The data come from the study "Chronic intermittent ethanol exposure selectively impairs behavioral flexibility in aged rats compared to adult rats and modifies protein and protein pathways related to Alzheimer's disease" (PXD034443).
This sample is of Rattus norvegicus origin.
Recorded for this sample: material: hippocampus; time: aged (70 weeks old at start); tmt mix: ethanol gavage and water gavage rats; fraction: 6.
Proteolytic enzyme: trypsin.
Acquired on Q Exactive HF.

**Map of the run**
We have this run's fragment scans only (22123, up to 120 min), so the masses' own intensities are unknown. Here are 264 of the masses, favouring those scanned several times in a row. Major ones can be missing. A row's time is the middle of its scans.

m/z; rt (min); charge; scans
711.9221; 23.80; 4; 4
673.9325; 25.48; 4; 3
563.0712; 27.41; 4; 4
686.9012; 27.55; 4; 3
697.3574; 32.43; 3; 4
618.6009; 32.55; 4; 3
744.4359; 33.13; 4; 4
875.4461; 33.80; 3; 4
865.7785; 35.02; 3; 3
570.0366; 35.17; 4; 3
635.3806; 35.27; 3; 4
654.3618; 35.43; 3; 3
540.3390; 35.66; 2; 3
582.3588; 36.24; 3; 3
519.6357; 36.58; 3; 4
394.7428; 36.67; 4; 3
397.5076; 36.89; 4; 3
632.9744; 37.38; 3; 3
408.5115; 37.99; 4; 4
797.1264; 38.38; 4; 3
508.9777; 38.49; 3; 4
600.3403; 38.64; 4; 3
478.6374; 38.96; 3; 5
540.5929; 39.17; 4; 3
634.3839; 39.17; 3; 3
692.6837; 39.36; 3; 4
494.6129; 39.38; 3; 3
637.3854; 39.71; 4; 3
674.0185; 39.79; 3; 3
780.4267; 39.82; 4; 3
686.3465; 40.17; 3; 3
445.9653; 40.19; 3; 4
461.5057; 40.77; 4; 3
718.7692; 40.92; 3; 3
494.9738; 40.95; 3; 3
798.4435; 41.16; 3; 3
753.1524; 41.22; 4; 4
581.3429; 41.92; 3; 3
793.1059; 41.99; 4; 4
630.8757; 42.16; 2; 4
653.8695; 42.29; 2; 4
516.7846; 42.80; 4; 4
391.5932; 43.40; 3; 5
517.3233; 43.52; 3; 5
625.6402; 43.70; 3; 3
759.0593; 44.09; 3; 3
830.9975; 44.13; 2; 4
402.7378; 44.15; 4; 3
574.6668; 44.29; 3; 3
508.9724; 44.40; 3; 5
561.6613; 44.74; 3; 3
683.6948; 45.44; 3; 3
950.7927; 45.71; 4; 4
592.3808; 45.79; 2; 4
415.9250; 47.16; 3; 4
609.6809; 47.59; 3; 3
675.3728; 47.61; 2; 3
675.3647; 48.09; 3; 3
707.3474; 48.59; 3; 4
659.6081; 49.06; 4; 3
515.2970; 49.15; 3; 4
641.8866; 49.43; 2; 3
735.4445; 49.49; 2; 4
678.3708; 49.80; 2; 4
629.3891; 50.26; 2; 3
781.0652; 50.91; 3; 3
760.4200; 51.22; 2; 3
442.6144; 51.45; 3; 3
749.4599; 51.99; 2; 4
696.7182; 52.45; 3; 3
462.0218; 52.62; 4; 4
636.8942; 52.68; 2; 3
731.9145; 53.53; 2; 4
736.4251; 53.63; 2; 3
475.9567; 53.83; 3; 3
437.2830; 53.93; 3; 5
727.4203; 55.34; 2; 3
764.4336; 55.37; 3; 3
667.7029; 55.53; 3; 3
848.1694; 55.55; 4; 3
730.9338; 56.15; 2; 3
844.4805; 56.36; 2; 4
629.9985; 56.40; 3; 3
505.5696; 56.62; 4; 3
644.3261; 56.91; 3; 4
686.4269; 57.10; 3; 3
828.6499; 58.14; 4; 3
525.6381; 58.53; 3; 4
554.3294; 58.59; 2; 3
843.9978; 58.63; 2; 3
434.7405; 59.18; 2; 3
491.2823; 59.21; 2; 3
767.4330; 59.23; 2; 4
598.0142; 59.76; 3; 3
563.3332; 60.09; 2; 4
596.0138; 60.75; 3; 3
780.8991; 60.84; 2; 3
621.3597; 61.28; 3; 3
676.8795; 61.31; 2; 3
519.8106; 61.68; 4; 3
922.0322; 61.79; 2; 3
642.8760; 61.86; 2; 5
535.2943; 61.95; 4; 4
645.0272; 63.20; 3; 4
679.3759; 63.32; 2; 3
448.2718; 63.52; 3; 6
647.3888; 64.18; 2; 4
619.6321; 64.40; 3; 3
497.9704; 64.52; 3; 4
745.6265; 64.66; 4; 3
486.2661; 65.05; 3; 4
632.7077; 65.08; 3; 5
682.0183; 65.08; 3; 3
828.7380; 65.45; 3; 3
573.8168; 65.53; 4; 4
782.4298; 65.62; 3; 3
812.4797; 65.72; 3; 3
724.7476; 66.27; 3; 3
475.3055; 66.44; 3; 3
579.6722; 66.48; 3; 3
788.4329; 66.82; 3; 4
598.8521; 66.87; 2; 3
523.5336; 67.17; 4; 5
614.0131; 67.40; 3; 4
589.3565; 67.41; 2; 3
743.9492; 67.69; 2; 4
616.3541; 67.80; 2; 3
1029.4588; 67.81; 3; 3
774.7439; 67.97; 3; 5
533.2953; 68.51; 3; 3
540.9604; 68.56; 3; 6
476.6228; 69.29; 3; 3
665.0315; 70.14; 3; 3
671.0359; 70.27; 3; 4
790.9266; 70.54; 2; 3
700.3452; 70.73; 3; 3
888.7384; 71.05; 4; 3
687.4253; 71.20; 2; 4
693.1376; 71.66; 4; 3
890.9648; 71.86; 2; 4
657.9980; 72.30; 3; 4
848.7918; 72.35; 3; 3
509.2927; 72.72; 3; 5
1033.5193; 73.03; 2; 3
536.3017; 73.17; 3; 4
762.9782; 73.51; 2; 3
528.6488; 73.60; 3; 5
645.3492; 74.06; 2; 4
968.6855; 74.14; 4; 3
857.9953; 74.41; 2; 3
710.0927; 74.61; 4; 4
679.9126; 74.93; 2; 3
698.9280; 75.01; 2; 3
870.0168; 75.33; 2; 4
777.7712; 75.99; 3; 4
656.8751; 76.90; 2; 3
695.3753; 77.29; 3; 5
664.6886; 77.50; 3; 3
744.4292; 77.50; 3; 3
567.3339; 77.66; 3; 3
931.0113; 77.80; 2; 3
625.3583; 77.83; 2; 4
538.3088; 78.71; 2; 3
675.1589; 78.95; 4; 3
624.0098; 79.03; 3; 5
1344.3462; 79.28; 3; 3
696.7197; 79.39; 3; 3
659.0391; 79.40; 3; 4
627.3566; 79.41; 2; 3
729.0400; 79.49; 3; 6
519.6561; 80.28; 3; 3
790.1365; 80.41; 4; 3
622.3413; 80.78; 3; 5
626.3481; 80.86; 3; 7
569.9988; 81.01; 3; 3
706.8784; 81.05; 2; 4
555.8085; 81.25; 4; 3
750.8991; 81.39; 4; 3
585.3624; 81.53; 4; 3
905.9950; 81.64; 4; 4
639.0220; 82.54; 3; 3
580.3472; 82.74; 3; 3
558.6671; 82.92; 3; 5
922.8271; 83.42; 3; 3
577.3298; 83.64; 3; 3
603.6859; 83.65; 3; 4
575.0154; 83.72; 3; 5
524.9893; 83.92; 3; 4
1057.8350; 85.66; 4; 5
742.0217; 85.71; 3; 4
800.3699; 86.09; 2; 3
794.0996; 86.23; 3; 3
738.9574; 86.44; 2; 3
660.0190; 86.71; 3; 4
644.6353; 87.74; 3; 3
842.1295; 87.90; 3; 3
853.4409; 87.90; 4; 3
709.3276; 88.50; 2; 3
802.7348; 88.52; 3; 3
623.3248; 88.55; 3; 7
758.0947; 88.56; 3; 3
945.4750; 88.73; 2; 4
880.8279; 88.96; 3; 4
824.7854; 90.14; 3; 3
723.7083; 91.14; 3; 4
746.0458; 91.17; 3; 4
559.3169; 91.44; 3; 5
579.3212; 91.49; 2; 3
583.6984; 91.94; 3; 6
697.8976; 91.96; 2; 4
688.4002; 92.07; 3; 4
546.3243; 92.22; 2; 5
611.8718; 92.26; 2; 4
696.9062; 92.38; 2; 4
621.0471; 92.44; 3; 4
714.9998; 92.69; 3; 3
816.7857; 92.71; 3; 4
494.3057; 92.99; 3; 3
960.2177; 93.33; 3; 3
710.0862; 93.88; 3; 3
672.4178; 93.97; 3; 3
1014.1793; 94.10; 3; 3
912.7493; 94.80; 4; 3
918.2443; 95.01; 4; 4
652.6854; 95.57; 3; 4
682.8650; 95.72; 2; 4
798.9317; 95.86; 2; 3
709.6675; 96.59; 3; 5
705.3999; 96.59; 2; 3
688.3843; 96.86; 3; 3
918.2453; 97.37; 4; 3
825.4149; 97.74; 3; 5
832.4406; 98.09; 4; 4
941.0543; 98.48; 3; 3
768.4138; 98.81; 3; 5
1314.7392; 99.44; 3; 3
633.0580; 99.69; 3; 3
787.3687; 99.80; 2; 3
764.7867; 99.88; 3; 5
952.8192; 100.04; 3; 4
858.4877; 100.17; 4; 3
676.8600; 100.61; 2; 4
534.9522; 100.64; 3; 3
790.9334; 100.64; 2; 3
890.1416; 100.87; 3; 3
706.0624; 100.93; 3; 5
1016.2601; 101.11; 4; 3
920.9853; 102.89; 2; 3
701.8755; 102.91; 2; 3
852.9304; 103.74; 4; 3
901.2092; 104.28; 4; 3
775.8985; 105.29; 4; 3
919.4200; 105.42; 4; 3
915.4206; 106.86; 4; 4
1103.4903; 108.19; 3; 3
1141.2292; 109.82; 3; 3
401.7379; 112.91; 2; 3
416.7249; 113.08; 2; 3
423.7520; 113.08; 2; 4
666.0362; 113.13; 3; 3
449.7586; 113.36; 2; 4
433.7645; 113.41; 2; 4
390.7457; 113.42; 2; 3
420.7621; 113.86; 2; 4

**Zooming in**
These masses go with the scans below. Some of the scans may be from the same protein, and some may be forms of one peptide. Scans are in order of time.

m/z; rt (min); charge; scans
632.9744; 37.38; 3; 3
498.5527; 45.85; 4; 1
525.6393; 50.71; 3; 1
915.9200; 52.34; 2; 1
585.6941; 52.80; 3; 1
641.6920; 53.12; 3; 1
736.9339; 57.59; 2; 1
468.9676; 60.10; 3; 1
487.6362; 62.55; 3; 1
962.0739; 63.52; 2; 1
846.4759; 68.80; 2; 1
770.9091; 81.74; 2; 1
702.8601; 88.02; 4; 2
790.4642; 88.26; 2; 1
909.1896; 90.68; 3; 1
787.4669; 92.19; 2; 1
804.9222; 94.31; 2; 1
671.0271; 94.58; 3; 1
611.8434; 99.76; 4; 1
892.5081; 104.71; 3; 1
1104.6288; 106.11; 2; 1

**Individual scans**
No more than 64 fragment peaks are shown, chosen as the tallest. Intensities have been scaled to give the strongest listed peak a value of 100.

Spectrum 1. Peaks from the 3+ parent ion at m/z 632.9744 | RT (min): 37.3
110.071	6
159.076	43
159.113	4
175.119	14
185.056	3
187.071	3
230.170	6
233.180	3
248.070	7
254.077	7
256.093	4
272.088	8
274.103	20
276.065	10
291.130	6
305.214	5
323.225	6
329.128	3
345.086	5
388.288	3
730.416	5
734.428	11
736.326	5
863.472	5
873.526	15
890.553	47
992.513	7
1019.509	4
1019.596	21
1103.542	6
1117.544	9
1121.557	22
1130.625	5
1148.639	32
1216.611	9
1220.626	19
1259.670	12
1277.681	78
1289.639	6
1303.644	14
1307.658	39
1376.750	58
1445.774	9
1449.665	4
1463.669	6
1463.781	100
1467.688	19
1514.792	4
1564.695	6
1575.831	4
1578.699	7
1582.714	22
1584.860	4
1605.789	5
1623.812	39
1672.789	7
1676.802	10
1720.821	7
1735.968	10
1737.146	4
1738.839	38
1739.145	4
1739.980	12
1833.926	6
Peptide call: SADC[+57.0215]SVEEEPWK[+304.2071]R
Match probability: 99%
Marked peaks: 175.119 -> y1 | 890.553 -> y4 | 1019.596 -> y5 | 1148.639 -> y6 | 1277.681 -> y7 | 1376.750 -> y8 | 1463.781 -> y9 | 1623.812 -> y10 | 1738.839 -> y11 | 159.076 -> b2 | 274.103 -> b3 | 873.526 -> y4-NH3 | 1130.625 -> y6-H2O | 1259.670 -> y7-H2O | 1445.774 -> y9-H2O | 1605.789 -> y10-H2O | 1720.821 -> y11-H2O | 256.093 -> b3-H2O | 187.071 -> int(AD) | 248.070 -> int(C[+57.0215]S) | 276.065 -> int(DC[+57.0215]) | 305.214 -> whole tag

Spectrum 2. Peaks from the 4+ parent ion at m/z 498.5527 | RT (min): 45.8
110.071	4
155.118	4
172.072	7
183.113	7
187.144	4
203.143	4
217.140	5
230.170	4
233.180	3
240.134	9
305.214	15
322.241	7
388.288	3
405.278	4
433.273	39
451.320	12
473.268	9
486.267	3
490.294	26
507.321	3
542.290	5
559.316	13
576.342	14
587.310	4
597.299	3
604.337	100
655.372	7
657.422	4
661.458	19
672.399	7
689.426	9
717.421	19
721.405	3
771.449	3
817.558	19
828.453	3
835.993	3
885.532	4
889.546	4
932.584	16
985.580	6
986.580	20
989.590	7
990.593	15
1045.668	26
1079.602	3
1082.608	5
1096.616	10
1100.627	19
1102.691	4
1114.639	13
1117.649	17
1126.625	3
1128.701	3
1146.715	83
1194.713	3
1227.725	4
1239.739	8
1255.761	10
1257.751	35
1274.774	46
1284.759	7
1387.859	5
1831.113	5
Peptide call: [+304.2071]-QGNIQTLDRPIK[+304.2071]
Match probability: 99%
Marked peaks: 451.320 -> y1 | 661.458 -> y3 | 817.558 -> y4 | 932.584 -> y5 | 1045.668 -> y6 | 1146.715 -> y7 | 1274.774 -> y8 | 1387.859 -> y9 | 433.273 -> b1 | 490.294 -> b2 | 604.337 -> b3 | 717.421 -> b4 | 1128.701 -> y7-H2O | 1257.751 -> y8-NH3 | 771.449 -> y11-NH3 2+ | 473.268 -> b2-NH3 | 587.310 -> b3-NH3 | 828.453 -> b5-NH3 | 405.278 -> a1 | 576.342 -> a3 | 689.426 -> a4 | 172.072 -> int(GN) | 486.267 -> int(TLDR) | 305.214 -> whole tag

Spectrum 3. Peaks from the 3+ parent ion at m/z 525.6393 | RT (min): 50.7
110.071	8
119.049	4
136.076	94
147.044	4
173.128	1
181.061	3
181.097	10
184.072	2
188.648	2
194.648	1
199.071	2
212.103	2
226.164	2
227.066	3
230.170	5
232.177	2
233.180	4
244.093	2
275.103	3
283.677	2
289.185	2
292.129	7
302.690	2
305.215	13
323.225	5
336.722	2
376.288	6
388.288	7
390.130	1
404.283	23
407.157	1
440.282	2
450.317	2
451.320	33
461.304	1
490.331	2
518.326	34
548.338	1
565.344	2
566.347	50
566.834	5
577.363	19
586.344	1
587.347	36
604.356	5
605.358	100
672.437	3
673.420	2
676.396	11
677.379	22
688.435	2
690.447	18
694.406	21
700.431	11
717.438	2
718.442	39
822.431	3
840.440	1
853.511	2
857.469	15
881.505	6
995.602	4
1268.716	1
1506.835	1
Peptide call: [+304.2071]-VNSIYQDK[+304.2071]
Match probability: 99%
Marked peaks: 451.320 -> y1 | 226.164 -> y1 2+ | 566.347 -> y2 | 283.677 -> y2 2+ | 694.406 -> y3 | 857.469 -> y4 | 404.283 -> b1 | 518.326 -> b2 | 605.358 -> b3 | 718.442 -> b4 | 881.505 -> b5 | 548.338 -> y2-H2O | 676.396 -> y3-H2O | 677.379 -> y3-NH3 | 840.440 -> y4-NH3 | 587.347 -> b3-H2O | 700.431 -> b4-H2O | 376.288 -> a1 | 490.331 -> a2 | 577.363 -> a3 | 690.447 -> a4 | 853.511 -> a5 | 244.093 -> int(QD) | 292.129 -> int(YQ) | 407.157 -> int(YQD) | 136.076 -> imm Y | 305.215 -> whole tag

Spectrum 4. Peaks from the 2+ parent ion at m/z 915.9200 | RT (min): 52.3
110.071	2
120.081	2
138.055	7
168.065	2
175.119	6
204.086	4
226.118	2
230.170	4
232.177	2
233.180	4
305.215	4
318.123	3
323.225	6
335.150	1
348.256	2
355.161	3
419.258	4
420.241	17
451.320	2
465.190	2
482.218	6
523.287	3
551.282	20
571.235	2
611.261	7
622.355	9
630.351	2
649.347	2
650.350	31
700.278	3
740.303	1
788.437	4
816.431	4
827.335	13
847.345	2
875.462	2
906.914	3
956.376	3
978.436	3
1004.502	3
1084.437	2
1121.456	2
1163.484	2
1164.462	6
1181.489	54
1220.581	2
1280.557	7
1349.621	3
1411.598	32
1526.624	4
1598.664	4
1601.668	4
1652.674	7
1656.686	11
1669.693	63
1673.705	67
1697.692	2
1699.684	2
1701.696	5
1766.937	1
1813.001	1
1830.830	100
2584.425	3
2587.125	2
Peptide call: [+304.2071]-DMVPQESEEFC[+57.0215]R
Match probability: 99%
Marked peaks: 175.119 -> y1 | 335.150 -> y2 | 482.218 -> y3 | 611.261 -> y4 | 740.303 -> y5 | 827.335 -> y6 | 956.376 -> y7 | 1084.437 -> y8 | 1181.489 -> y9 | 1280.557 -> y10 | 1411.598 -> y11 | 420.241 -> b1 | 551.282 -> b2 | 650.350 -> b3 | 875.462 -> b5 | 1004.502 -> b6 | 1220.581 -> b8 | 1349.621 -> b9 | 318.123 -> y2-NH3 | 465.190 -> y3-NH3 | 1163.484 -> y9-H2O | 1164.462 -> y9-NH3 | 523.287 -> a2 | 622.355 -> a3 | 906.914 -> parent-H2O 2+ | 1830.830 -> parent | 226.118 -> int(PQ) | 355.161 -> int(PQE) | 571.235 -> int(PQESE) | 700.278 -> int(PQESEE) | 120.081 -> imm F | 305.215 -> whole tag

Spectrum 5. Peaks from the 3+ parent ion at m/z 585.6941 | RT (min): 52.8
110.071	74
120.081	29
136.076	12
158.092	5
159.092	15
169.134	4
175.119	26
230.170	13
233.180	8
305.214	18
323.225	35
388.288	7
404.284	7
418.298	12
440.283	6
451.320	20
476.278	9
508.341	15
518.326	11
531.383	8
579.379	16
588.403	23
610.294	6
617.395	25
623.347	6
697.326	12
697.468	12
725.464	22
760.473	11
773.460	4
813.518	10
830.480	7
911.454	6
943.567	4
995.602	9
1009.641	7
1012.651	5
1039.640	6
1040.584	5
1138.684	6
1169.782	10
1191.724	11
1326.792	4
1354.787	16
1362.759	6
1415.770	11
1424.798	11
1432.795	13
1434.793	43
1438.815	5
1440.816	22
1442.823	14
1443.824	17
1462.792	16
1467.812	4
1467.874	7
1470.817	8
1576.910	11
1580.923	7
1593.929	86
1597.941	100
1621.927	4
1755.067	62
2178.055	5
Peptide call: [+304.2071]-EEK[+304.2071]PVYILR
Match probability: 90%
Marked peaks: 175.119 -> y1 | 760.473 -> y6 | 995.602 -> b3 | 1191.724 -> b5 | 1354.787 -> b6 | 1467.874 -> b7 | 158.092 -> y1-NH3 | 1326.792 -> a6 | 1755.067 -> parent | 136.076 -> imm Y | 305.214 -> whole tag

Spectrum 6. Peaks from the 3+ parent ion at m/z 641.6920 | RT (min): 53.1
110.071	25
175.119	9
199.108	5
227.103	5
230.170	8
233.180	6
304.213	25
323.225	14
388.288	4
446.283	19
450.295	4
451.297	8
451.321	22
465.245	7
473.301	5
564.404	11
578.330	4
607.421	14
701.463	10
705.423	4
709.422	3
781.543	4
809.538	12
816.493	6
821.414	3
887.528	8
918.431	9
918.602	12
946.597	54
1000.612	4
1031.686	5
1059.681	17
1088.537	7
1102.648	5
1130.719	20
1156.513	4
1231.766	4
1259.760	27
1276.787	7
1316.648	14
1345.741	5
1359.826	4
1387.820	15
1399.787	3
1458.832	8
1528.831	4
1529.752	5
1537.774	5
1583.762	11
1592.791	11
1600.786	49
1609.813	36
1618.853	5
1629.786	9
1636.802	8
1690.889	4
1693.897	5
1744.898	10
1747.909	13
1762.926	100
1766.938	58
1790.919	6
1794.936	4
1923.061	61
Peptide call: [+304.2071]-C[+57.0215]LED[-18.0106]NLGIDK[+304.2071]R
Match probability: 20%
Other candidates: [+304.2071]-C[+57.0215]LE[-18.0106]DNLGIDK[+304.2071]R, 15%
Same sequence; the site is what is uncertain.
Marked peaks under the best match: 175.119 -> y1 | 607.421 -> y2 | 304.213 -> y2 2+ | 1345.741 -> y9 | 1458.832 -> y10 | 465.245 -> b1 | 578.330 -> b2 | 918.431 -> b5 | 1088.537 -> b7 | 1316.648 -> b9 | 705.423 -> y3-NH3 | 1102.648 -> y7-NH3 | 1923.061 -> parent

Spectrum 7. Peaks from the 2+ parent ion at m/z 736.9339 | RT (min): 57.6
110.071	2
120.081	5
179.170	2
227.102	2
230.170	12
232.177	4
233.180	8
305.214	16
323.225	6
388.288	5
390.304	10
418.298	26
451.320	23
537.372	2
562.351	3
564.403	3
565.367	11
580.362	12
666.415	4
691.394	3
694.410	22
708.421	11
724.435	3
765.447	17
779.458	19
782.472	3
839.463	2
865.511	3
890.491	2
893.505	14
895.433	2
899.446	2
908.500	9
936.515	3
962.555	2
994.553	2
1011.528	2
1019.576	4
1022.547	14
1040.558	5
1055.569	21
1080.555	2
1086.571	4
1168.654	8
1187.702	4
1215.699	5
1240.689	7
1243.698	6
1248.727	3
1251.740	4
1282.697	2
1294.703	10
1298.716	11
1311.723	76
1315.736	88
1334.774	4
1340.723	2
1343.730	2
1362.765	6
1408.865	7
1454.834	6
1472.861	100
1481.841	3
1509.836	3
Peptide call: [+304.2071]-LFEAQEK[+304.2071]
Match probability: 99%
Marked peaks: 451.320 -> y1 | 580.362 -> y2 | 708.421 -> y3 | 779.458 -> y4 | 908.500 -> y5 | 1055.569 -> y6 | 418.298 -> b1 | 565.367 -> b2 | 694.410 -> b3 | 765.447 -> b4 | 893.505 -> b5 | 1022.547 -> b6 | 562.351 -> y2-H2O | 691.394 -> y3-NH3 | 890.491 -> y5-H2O | 390.304 -> a1 | 537.372 -> a2 | 666.415 -> a3 | 865.511 -> a5 | 994.553 -> a6 | 1472.861 -> parent | 120.081 -> imm F | 305.214 -> whole tag

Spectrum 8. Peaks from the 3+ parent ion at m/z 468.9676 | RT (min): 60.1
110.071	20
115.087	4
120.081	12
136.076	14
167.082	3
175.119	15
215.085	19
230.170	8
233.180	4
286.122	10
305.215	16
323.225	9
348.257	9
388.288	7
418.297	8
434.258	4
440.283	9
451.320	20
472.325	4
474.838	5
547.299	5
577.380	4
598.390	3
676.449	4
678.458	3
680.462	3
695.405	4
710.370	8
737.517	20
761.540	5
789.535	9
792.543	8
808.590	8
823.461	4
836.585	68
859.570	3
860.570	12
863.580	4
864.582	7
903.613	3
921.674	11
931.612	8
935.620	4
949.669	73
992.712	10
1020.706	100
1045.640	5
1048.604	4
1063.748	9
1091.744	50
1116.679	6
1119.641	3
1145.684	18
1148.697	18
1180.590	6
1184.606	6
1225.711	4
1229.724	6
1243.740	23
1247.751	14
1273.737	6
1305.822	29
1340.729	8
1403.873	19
Peptide call: not identified

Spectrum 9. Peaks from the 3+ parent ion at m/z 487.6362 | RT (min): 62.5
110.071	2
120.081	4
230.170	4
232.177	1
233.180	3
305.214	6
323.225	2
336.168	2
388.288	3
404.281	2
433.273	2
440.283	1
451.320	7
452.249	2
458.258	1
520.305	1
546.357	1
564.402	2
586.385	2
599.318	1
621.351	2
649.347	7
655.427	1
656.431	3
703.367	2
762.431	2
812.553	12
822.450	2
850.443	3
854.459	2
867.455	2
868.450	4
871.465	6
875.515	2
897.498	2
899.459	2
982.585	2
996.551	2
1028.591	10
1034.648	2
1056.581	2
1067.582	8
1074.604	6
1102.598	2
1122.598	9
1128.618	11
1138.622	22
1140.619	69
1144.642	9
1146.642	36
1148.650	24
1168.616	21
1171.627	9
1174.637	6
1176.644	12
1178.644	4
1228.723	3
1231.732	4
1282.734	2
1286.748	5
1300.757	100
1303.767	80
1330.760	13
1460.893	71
Peptide call: unidentified

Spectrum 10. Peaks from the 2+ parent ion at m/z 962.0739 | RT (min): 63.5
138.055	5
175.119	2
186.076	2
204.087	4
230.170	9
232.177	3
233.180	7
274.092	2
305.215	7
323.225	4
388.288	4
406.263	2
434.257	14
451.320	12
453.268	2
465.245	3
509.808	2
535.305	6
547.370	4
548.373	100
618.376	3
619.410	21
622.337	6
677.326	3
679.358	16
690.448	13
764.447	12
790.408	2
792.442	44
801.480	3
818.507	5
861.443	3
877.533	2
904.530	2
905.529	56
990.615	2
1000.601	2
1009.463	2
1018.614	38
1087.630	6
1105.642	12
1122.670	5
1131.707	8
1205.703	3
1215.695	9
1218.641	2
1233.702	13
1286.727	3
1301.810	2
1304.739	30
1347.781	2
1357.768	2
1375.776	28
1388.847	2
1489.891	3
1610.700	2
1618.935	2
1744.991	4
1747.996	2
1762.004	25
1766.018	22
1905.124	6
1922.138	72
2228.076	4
Peptide call: [+304.2071]-ETSGIILSQAAPK[+304.2071]
Match probability: 99%
Marked peaks: 451.320 -> y1 | 548.373 -> y2 | 619.410 -> y3 | 690.448 -> y4 | 818.507 -> y5 | 453.268 -> y6 2+ | 1131.707 -> y8 | 1301.810 -> y10 | 1388.847 -> y11 | 1489.891 -> y12 | 434.257 -> b1 | 535.305 -> b2 | 622.337 -> b3 | 679.358 -> b4 | 792.442 -> b5 | 905.529 -> b6 | 1018.614 -> b7 | 1105.642 -> b8 | 1233.702 -> b9 | 1304.739 -> b10 | 1375.776 -> b11 | 801.480 -> y5-NH3 | 1000.601 -> b7-H2O | 1087.630 -> b8-H2O | 1215.695 -> b9-H2O | 1286.727 -> b10-H2O | 1357.768 -> b11-H2O | 406.263 -> a1 | 764.447 -> a5 | 877.533 -> a6 | 990.615 -> a7 | 1205.703 -> a9 | 1347.781 -> a11 | 305.215 -> whole tag

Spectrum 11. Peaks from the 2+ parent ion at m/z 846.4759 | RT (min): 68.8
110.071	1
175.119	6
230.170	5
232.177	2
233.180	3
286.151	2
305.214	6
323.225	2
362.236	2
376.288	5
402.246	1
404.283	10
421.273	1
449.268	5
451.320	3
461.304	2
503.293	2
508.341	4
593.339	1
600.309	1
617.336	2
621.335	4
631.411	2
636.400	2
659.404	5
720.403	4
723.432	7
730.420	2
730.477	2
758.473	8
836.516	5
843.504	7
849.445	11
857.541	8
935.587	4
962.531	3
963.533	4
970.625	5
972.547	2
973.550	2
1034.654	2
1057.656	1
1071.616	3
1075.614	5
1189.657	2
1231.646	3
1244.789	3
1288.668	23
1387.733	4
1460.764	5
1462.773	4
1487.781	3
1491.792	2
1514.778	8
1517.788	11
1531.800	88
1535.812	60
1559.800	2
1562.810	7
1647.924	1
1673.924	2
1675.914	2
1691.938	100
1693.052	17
Peptide call: [+304.2071]-VGC[+57.0215]VELLNTVQR
Match probability: 99%
Marked peaks: 175.119 -> y1 | 402.246 -> y3 | 503.293 -> y4 | 617.336 -> y5 | 730.420 -> y6 | 843.504 -> y7 | 972.547 -> y8 | 1071.616 -> y9 | 1231.646 -> y10 | 1288.668 -> y11 | 404.283 -> b1 | 461.304 -> b2 | 621.335 -> b3 | 720.403 -> b4 | 849.445 -> b5 | 962.531 -> b6 | 1075.614 -> b7 | 1189.657 -> b8 | 286.151 -> y2-NH3 | 600.309 -> y5-NH3 | 376.288 -> a1 | 593.339 -> a3 | 1691.938 -> parent | 305.214 -> whole tag | 963.533 -> b6 iso1 | 973.550 -> y8 iso1

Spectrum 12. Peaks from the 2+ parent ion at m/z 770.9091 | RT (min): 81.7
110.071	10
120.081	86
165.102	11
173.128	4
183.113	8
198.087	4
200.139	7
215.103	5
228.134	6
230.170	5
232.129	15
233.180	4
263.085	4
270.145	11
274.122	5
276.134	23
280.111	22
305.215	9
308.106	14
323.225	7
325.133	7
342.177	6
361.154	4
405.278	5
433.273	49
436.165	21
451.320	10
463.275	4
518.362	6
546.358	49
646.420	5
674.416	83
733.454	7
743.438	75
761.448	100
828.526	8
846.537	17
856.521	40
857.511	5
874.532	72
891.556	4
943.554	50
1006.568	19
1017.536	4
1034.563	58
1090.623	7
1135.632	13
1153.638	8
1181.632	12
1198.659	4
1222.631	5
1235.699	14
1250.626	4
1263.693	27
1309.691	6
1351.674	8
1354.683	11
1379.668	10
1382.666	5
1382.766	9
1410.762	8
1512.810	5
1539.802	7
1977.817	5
Peptide call: [+304.2071]-QIQSLC[+57.0215]FQVN
Match probability: 99%
Marked peaks: 232.129 -> y2 | 433.273 -> b1 | 546.358 -> b2 | 674.416 -> b3 | 761.448 -> b4 | 874.532 -> b5 | 1034.563 -> b6 | 1181.632 -> b7 | 1309.691 -> b8 | 215.103 -> y2-NH3 | 342.177 -> y3-H2O | 743.438 -> b4-H2O | 856.521 -> b5-H2O | 857.511 -> b5-NH3 | 1017.536 -> b6-NH3 | 405.278 -> a1 | 518.362 -> a2 | 646.420 -> a3 | 733.454 -> a4 | 846.537 -> a5 | 1006.568 -> a6 | 1153.638 -> a7 | 200.139 -> int(QV-CO) | 228.134 -> int(QV) | 274.122 -> int(LC[+57.0215]) | 276.134 -> int(FQ) | 280.111 -> int(C[+57.0215]F-CO) | 308.106 -> int(C[+57.0215]F) | 361.154 -> int(SLC[+57.0215]) | 436.165 -> int(C[+57.0215]FQ) | 120.081 -> imm F | 305.215 -> whole tag

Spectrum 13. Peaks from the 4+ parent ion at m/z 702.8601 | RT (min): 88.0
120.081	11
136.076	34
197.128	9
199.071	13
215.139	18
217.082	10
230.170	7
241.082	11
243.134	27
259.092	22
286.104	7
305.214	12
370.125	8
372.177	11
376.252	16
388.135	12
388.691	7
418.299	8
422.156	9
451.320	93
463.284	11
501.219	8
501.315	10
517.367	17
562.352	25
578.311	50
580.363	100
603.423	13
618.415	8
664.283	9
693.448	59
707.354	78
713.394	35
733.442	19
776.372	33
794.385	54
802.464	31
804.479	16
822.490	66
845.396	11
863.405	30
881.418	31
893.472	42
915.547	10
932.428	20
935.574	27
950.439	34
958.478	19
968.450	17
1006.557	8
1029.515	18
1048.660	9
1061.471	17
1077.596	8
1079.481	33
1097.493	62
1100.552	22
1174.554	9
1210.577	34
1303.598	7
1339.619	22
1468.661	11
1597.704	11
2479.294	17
Peptide call: [+304.2071]-ASDESSSELEEEYLIELEK[+304.2071]
Match probability: 99%
Marked peaks: 451.320 -> y1 | 580.363 -> y2 | 693.448 -> y3 | 822.490 -> y4 | 935.574 -> y5 | 1048.660 -> y6 | 376.252 -> b1 | 463.284 -> b2 | 578.311 -> b3 | 707.354 -> b4 | 794.385 -> b5 | 881.418 -> b6 | 968.450 -> b7 | 1097.493 -> b8 | 1210.577 -> b9 | 1339.619 -> b10 | 1468.661 -> b11 | 1597.704 -> b12 | 562.352 -> y2-H2O | 804.479 -> y4-H2O | 776.372 -> b5-H2O | 863.405 -> b6-H2O | 950.439 -> b7-H2O | 1079.481 -> b8-H2O | 199.071 -> int(ES-H2O) | 215.139 -> int(EL-CO) | 217.082 -> int(ES) | 241.082 -> int(EE-H2O) | 243.134 -> int(EL) | 259.092 -> int(EE) | 370.125 -> int(EEE-H2O) | 372.177 -> int(ELE) | 388.135 -> int(EEE) | 422.156 -> int(EEY) | 501.219 -> int(ELEE) | 136.076 -> imm Y | 305.214 -> whole tag

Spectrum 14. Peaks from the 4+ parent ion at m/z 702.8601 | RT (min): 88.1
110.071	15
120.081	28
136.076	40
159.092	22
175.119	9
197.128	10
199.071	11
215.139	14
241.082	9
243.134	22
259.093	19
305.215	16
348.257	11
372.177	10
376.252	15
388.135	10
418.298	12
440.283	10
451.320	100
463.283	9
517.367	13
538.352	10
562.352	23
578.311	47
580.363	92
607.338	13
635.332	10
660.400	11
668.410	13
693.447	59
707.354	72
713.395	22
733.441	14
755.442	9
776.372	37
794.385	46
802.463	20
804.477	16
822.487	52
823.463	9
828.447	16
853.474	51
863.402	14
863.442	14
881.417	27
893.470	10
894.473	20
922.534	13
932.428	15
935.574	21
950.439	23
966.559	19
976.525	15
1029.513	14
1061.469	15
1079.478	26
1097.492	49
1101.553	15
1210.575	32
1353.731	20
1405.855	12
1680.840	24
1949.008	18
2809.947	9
Same precursor as scan 13 and at about the same time. Shared peaks include that scan's b6, b8, b9, y1, y2, y3, y4 and y5.
Peptide call: [+304.2071]-ASDESSSELEEEYLIELEK[+304.2071]
Match probability: 99%
Marked peaks: 451.320 -> y1 | 580.363 -> y2 | 693.447 -> y3 | 822.487 -> y4 | 935.574 -> y5 | 376.252 -> b1 | 463.283 -> b2 | 578.311 -> b3 | 707.354 -> b4 | 794.385 -> b5 | 881.417 -> b6 | 1097.492 -> b8 | 1210.575 -> b9 | 562.352 -> y2-H2O | 804.477 -> y4-H2O | 776.372 -> b5-H2O | 863.402 -> b6-H2O | 950.439 -> b7-H2O | 1079.478 -> b8-H2O | 348.257 -> a1 | 215.139 -> int(EL-CO) | 241.082 -> int(EE-H2O) | 243.134 -> int(EL) | 259.093 -> int(EE) | 372.177 -> int(ELE) | 388.135 -> int(EEE) | 136.076 -> imm Y | 305.215 -> whole tag

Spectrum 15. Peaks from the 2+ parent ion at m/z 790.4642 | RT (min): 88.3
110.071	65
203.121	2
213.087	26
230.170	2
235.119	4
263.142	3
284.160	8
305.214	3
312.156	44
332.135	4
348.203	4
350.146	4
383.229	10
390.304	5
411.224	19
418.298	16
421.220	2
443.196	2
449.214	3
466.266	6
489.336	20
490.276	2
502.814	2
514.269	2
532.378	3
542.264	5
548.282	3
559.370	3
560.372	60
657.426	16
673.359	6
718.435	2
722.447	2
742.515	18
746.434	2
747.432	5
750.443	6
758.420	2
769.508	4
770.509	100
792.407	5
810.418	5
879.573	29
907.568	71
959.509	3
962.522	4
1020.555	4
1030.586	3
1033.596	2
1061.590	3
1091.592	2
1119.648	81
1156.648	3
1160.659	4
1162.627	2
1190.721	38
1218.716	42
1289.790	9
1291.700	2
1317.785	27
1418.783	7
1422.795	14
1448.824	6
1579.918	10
Peptide call: [+304.2071]-LAAPIHPDVVML
Match probability: 99%
Marked peaks: 263.142 -> y2 | 673.359 -> y6 | 810.418 -> y7 | 1020.555 -> y9 | 1091.592 -> y10 | 1162.627 -> y11 | 418.298 -> b1 | 489.336 -> b2 | 560.372 -> b3 | 657.426 -> b4 | 770.509 -> b5 | 907.568 -> b6 | 502.814 -> b7 2+ | 1119.648 -> b8 | 1218.716 -> b9 | 1317.785 -> b10 | 1448.824 -> b11 | 792.407 -> y7-H2O | 390.304 -> a1 | 532.378 -> a3 | 742.515 -> a5 | 879.573 -> a6 | 1190.721 -> a9 | 1289.790 -> a10 | 1579.918 -> parent | 213.087 -> int(PD) | 235.119 -> int(HP) | 312.156 -> int(PDV) | 348.203 -> int(PIH) | 350.146 -> int(HPD) | 411.224 -> int(PDVV) | 449.214 -> int(HPDV) | 542.264 -> int(PDVVM) | 110.071 -> imm H | 305.214 -> whole tag

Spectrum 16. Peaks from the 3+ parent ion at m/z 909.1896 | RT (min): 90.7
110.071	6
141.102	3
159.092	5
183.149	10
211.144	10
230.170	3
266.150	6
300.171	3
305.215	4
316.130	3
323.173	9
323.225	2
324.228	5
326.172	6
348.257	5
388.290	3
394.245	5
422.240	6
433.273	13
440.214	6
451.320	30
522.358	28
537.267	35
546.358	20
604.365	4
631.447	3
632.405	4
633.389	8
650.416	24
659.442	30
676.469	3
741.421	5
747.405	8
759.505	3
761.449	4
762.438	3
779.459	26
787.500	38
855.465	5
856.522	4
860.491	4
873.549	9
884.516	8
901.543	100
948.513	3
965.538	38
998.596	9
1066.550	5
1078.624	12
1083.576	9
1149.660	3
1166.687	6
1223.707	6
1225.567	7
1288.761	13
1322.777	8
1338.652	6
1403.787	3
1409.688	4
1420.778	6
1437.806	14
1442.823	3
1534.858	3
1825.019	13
Peptide call: [+304.2071]-QLLQNPPAGVDPIIWEQAK[+304.2071]
Match probability: 99%
Marked peaks: 451.320 -> y1 | 522.358 -> y2 | 650.416 -> y3 | 779.459 -> y4 | 965.538 -> y5 | 1078.624 -> y6 | 1288.761 -> y8 | 1403.787 -> y9 | 1825.019 -> y14 | 433.273 -> b1 | 546.358 -> b2 | 659.442 -> b3 | 787.500 -> b4 | 901.543 -> b5 | 998.596 -> b6 | 1166.687 -> b8 | 1223.707 -> b9 | 1322.777 -> b10 | 1437.806 -> b11 | 1534.858 -> b12 | 632.405 -> y3-H2O | 633.389 -> y3-NH3 | 761.449 -> y4-H2O | 762.438 -> y4-NH3 | 948.513 -> y5-NH3 | 884.516 -> b5-NH3 | 1149.660 -> b8-NH3 | 1420.778 -> b11-NH3 | 631.447 -> a3 | 759.505 -> a4 | 873.549 -> a5 | 183.149 -> int(PI-CO) | 211.144 -> int(PI) | 266.150 -> int(PPA) | 300.171 -> int(IW) | 316.130 -> int(WE) | 323.173 -> int(PPAG) | 324.228 -> int(PII) | 326.172 -> int(DPI) | 422.240 -> int(PPAGV) | 440.214 -> int(PAGVD) | 537.267 -> int(PPAGVD) | 159.092 -> imm W | 305.215 -> whole tag

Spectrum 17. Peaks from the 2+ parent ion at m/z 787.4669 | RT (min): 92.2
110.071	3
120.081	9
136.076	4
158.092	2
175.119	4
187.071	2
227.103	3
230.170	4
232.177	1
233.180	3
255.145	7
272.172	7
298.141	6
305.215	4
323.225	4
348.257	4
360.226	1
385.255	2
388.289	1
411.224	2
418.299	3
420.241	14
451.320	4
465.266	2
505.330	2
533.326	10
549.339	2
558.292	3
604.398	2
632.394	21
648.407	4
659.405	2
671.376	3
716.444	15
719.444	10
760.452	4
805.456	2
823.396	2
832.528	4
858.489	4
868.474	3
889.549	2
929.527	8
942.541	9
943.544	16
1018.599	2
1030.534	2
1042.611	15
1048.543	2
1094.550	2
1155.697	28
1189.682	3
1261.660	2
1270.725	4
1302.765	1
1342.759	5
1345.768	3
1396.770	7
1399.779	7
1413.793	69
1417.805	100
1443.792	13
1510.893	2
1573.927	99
Peptide call: [+304.2071]-DIVPEALFLPR
Match probability: 99%
Marked peaks: 175.119 -> y1 | 272.172 -> y2 | 385.255 -> y3 | 716.444 -> y6 | 942.541 -> y8 | 420.241 -> b1 | 533.326 -> b2 | 632.394 -> b3 | 858.489 -> b5 | 929.527 -> b6 | 1042.611 -> b7 | 1189.682 -> b8 | 1302.765 -> b9 | 158.092 -> y1-NH3 | 255.145 -> y2-NH3 | 505.330 -> a2 | 604.398 -> a3 | 1573.927 -> parent | 298.141 -> int(PEA) | 411.224 -> int(PEAL) | 558.292 -> int(PEALF) | 671.376 -> int(PEALFL) | 120.081 -> imm F | 305.215 -> whole tag

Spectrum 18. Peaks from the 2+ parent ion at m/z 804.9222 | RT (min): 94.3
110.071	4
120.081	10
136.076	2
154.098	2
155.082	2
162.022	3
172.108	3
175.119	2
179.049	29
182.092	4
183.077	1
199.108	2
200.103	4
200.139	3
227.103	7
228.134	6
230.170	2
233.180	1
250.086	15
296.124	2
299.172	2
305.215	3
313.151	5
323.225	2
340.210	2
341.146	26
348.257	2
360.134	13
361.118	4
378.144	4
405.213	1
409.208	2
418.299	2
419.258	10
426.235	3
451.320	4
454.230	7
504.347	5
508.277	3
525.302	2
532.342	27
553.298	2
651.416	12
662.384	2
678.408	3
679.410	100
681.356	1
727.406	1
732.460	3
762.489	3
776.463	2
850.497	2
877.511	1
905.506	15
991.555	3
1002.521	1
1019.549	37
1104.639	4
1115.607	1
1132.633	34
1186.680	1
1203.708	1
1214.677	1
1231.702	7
Peptide call: [+304.2071]-NLFPENLVQAC[+57.0215]
Match probability: 99%
Marked peaks: 179.049 -> y1 | 250.086 -> y2 | 378.144 -> y3 | 419.258 -> b1 | 532.342 -> b2 | 679.410 -> b3 | 776.463 -> b4 | 905.506 -> b5 | 1019.549 -> b6 | 1132.633 -> b7 | 1231.702 -> b8 | 360.134 -> y3-H2O | 361.118 -> y3-NH3 | 662.384 -> b3-NH3 | 1002.521 -> b6-NH3 | 1115.607 -> b7-NH3 | 1214.677 -> b8-NH3 | 504.347 -> a2 | 651.416 -> a3 | 877.511 -> a5 | 991.555 -> a6 | 1104.639 -> a7 | 1203.708 -> a8 | 172.108 -> int(QA-CO) | 199.108 -> int(PE-CO) | 200.103 -> int(QA) | 200.139 -> int(NL-CO) | 227.103 -> int(PE) | 228.134 -> int(NL) | 299.172 -> int(VQA) | 341.146 -> int(PEN) | 454.230 -> int(PENL) | 553.298 -> int(PENLV) | 681.356 -> int(PENLVQ) | 120.081 -> imm F | 305.215 -> whole tag

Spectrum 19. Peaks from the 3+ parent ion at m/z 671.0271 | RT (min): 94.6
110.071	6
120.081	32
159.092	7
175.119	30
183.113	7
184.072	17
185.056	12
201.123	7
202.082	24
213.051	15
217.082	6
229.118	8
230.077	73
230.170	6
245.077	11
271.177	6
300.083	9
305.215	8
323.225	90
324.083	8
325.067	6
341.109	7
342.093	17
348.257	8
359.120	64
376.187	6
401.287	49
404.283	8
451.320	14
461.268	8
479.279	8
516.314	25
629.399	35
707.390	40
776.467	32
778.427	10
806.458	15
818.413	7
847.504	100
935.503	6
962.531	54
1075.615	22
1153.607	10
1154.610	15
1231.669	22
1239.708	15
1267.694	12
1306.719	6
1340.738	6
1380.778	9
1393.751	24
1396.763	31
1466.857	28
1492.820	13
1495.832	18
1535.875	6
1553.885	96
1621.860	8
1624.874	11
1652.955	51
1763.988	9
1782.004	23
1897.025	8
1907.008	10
Peptide call: [+304.2071]-NDEVSSLDAFLDLIR
Match probability: 99%
Marked peaks: 175.119 -> y1 | 401.287 -> y3 | 516.314 -> y4 | 629.399 -> y5 | 776.467 -> y6 | 847.504 -> y7 | 962.531 -> y8 | 1075.615 -> y9 | 271.177 -> y2-NH3 | 1231.669 -> y11-H2O | 376.187 -> int(FLD) | 120.081 -> imm F | 305.215 -> whole tag

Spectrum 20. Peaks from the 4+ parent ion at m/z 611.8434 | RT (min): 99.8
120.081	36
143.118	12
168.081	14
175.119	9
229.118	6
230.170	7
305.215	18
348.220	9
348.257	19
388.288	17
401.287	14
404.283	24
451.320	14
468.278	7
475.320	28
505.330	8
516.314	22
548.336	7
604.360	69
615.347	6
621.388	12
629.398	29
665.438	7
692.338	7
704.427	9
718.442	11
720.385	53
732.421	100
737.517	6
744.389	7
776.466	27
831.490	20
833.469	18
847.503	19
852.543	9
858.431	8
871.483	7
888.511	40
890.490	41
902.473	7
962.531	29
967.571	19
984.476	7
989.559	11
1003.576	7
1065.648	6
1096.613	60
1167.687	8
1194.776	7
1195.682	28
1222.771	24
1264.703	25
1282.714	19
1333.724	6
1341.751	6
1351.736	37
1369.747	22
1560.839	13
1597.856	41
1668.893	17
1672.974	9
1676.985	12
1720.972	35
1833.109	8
Relative to scan 19, this peptide measures about 433.29 Da heavier. Shared peaks include that scan's y1, y3, y4, y5, y6, y7 and y8.
Peptide call: [+304.2071]-K[+304.2071]N[+0.9840]DEVSSLDAFLDLIR
Match probability: 99%
Marked peaks: 175.119 -> y1 | 401.287 -> y3 | 516.314 -> y4 | 629.398 -> y5 | 776.466 -> y6 | 847.503 -> y7 | 962.531 -> y8 | 737.517 -> b1 | 852.543 -> b2 | 967.571 -> b3 | 1096.613 -> b4 | 1195.682 -> b5 | 1282.714 -> b6 | 1369.747 -> b7 | 1597.856 -> b9 | 1668.893 -> b10 | 1264.703 -> b6-H2O | 1351.736 -> b7-H2O | 1167.687 -> a5 | 1341.751 -> a7 | 120.081 -> imm F | 305.215 -> whole tag

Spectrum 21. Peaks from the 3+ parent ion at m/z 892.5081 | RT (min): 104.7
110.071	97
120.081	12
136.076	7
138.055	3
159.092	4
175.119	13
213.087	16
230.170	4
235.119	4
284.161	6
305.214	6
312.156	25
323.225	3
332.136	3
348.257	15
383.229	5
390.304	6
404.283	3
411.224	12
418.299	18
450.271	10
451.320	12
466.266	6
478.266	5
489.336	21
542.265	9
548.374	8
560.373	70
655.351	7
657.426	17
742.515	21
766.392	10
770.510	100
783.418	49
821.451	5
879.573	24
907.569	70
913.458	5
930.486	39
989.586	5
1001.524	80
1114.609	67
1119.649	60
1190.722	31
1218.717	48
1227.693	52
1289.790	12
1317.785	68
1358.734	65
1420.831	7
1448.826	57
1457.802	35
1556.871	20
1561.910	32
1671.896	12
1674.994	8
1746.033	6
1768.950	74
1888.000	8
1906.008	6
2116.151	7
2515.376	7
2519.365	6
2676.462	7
Relative to scan 15, this peptide measures about 1095.59 Da heavier. Recurring here: that scan's b3, b4, b5, b6, b8, b9, b10 and b11. Moved by the same mass: that scan's y2 to 1358.734 (y12 here), y6 to 1768.950 (y16 here), y7 to 1906.008 (y17 here), y9 to 2116.151 (y19 here).
Peptide call: [+304.2071]-LAAPIHPDVVMLIAFPGD[-18.0106]ILMR
Match probability: 80%
Marked peaks: 175.119 -> y1 | 783.418 -> y7 | 930.486 -> y8 | 1001.524 -> y9 | 1114.609 -> y10 | 1227.693 -> y11 | 1358.734 -> y12 | 1457.802 -> y13 | 1556.871 -> y14 | 1671.896 -> y15 | 1768.950 -> y16 | 1906.008 -> y17 | 2116.151 -> y19 | 418.299 -> b1 | 489.336 -> b2 | 560.373 -> b3 | 657.426 -> b4 | 770.510 -> b5 | 907.569 -> b6 | 1119.649 -> b8 | 1218.717 -> b9 | 1317.785 -> b10 | 1448.826 -> b11 | 1561.910 -> b12 | 1674.994 -> b13 | 1746.033 -> b14 | 766.392 -> y7-NH3 | 913.458 -> y8-NH3 | 1888.000 -> y17-H2O | 390.304 -> a1 | 742.515 -> a5 | 879.573 -> a6 | 1190.722 -> a9 | 1289.790 -> a10 | 1420.831 -> a11 | 213.087 -> int(PD) | 235.119 -> int(HP) | 312.156 -> int(PDV) | 411.224 -> int(PDVV) | 478.266 -> int(PGD[-18.0106]IL) | 542.265 -> int(PDVVM) | 655.351 -> int(PDVVML) | 110.071 -> imm H | 120.081 -> imm F | 305.214 -> whole tag

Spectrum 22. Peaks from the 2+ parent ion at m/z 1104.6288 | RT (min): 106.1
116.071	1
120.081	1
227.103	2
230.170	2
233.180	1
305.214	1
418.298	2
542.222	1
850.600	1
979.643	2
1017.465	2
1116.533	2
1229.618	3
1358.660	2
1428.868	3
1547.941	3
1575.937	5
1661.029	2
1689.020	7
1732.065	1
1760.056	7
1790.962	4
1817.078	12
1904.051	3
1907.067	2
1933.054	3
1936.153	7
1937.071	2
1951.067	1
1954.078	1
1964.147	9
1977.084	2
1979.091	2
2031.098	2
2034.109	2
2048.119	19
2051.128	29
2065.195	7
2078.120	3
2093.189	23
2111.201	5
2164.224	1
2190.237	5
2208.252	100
Peptide call: [+304.2071]-IK[+304.2071]TDHPSGLQNHPR
Match probability: 55%
Marked peaks: 1358.660 -> y12 | 1790.962 -> y13 | 418.298 -> b1 | 850.600 -> b2 | 1937.071 -> b12 | 2034.109 -> b13 | 2208.252 -> parent | 305.214 -> whole tag

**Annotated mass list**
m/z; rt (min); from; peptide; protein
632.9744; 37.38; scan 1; SADC[+57.0215]SVEEEPWK[+304.2071]R; Slc1a2
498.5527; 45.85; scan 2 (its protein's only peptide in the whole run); [+304.2071]-QGNIQTLDRPIK[+304.2071]; Kctd16 (rests on one peptide)
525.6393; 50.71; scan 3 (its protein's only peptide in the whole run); [+304.2071]-VNSIYQDK[+304.2071]; Acan (rests on one peptide)
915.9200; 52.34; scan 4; [+304.2071]-DMVPQESEEFC[+57.0215]R; Tenm4
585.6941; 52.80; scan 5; [+304.2071]-EEK[+304.2071]PVYILR; Cdh6
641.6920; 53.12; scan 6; [+304.2071]-C[+57.0215]LED[-18.0106]NLGIDK[+304.2071]R (only a guess); Slc1a2, if the peptide is right
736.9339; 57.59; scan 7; [+304.2071]-LFEAQEK[+304.2071]; Cars1
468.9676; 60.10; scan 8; not assigned; -
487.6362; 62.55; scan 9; not assigned; -
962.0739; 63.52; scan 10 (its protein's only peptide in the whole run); [+304.2071]-ETSGIILSQAAPK[+304.2071]; Hsd11b1 (rests on one peptide)
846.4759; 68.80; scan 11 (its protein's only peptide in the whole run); [+304.2071]-VGC[+57.0215]VELLNTVQR; Mpped1 (rests on one peptide)
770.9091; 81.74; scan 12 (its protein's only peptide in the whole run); [+304.2071]-QIQSLC[+57.0215]FQVN; Cops4 (rests on one peptide)
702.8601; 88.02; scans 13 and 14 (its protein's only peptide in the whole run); [+304.2071]-ASDESSSELEEEYLIELEK[+304.2071]; Ttc1 (rests on one peptide)
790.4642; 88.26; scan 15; [+304.2071]-LAAPIHPDVVML; Slc1a2
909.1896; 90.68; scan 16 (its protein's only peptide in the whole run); [+304.2071]-QLLQNPPAGVDPIIWEQAK[+304.2071]; Nup54 (rests on one peptide)
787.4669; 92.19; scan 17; [+304.2071]-DIVPEALFLPR; Cdh6
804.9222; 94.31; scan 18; [+304.2071]-NLFPENLVQAC[+57.0215]; Slc1a2
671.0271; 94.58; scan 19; [+304.2071]-NDEVSSLDAFLDLIR; Slc1a2
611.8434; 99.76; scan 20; [+304.2071]-K[+304.2071]N[+0.9840]DEVSSLDAFLDLIR; Slc1a2
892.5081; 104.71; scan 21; [+304.2071]-LAAPIHPDVVMLIAFPGD[-18.0106]ILMR (uncertain); Slc1a2, if the peptide is right
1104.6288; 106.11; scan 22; [+304.2071]-IK[+304.2071]TDHPSGLQNHPR (uncertain); a variant or close relative of Tenm4, if the peptide is right

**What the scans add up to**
- Scans 1, 15, 18, 19 and 20: 5 peptides of Excitatory amino acid transporter 2 (Slc1a2, P31596). These scans cover residues 66-77, 158-184 and 559-571 of its 573 residues. Scans 6 and 21 may belong here too.
- Scans 5 and 17: 2 peptides of Cadherin-6 (Cdh6, F1LQP8). These scans cover residues 119-127 and 691-701 of its 790 residues.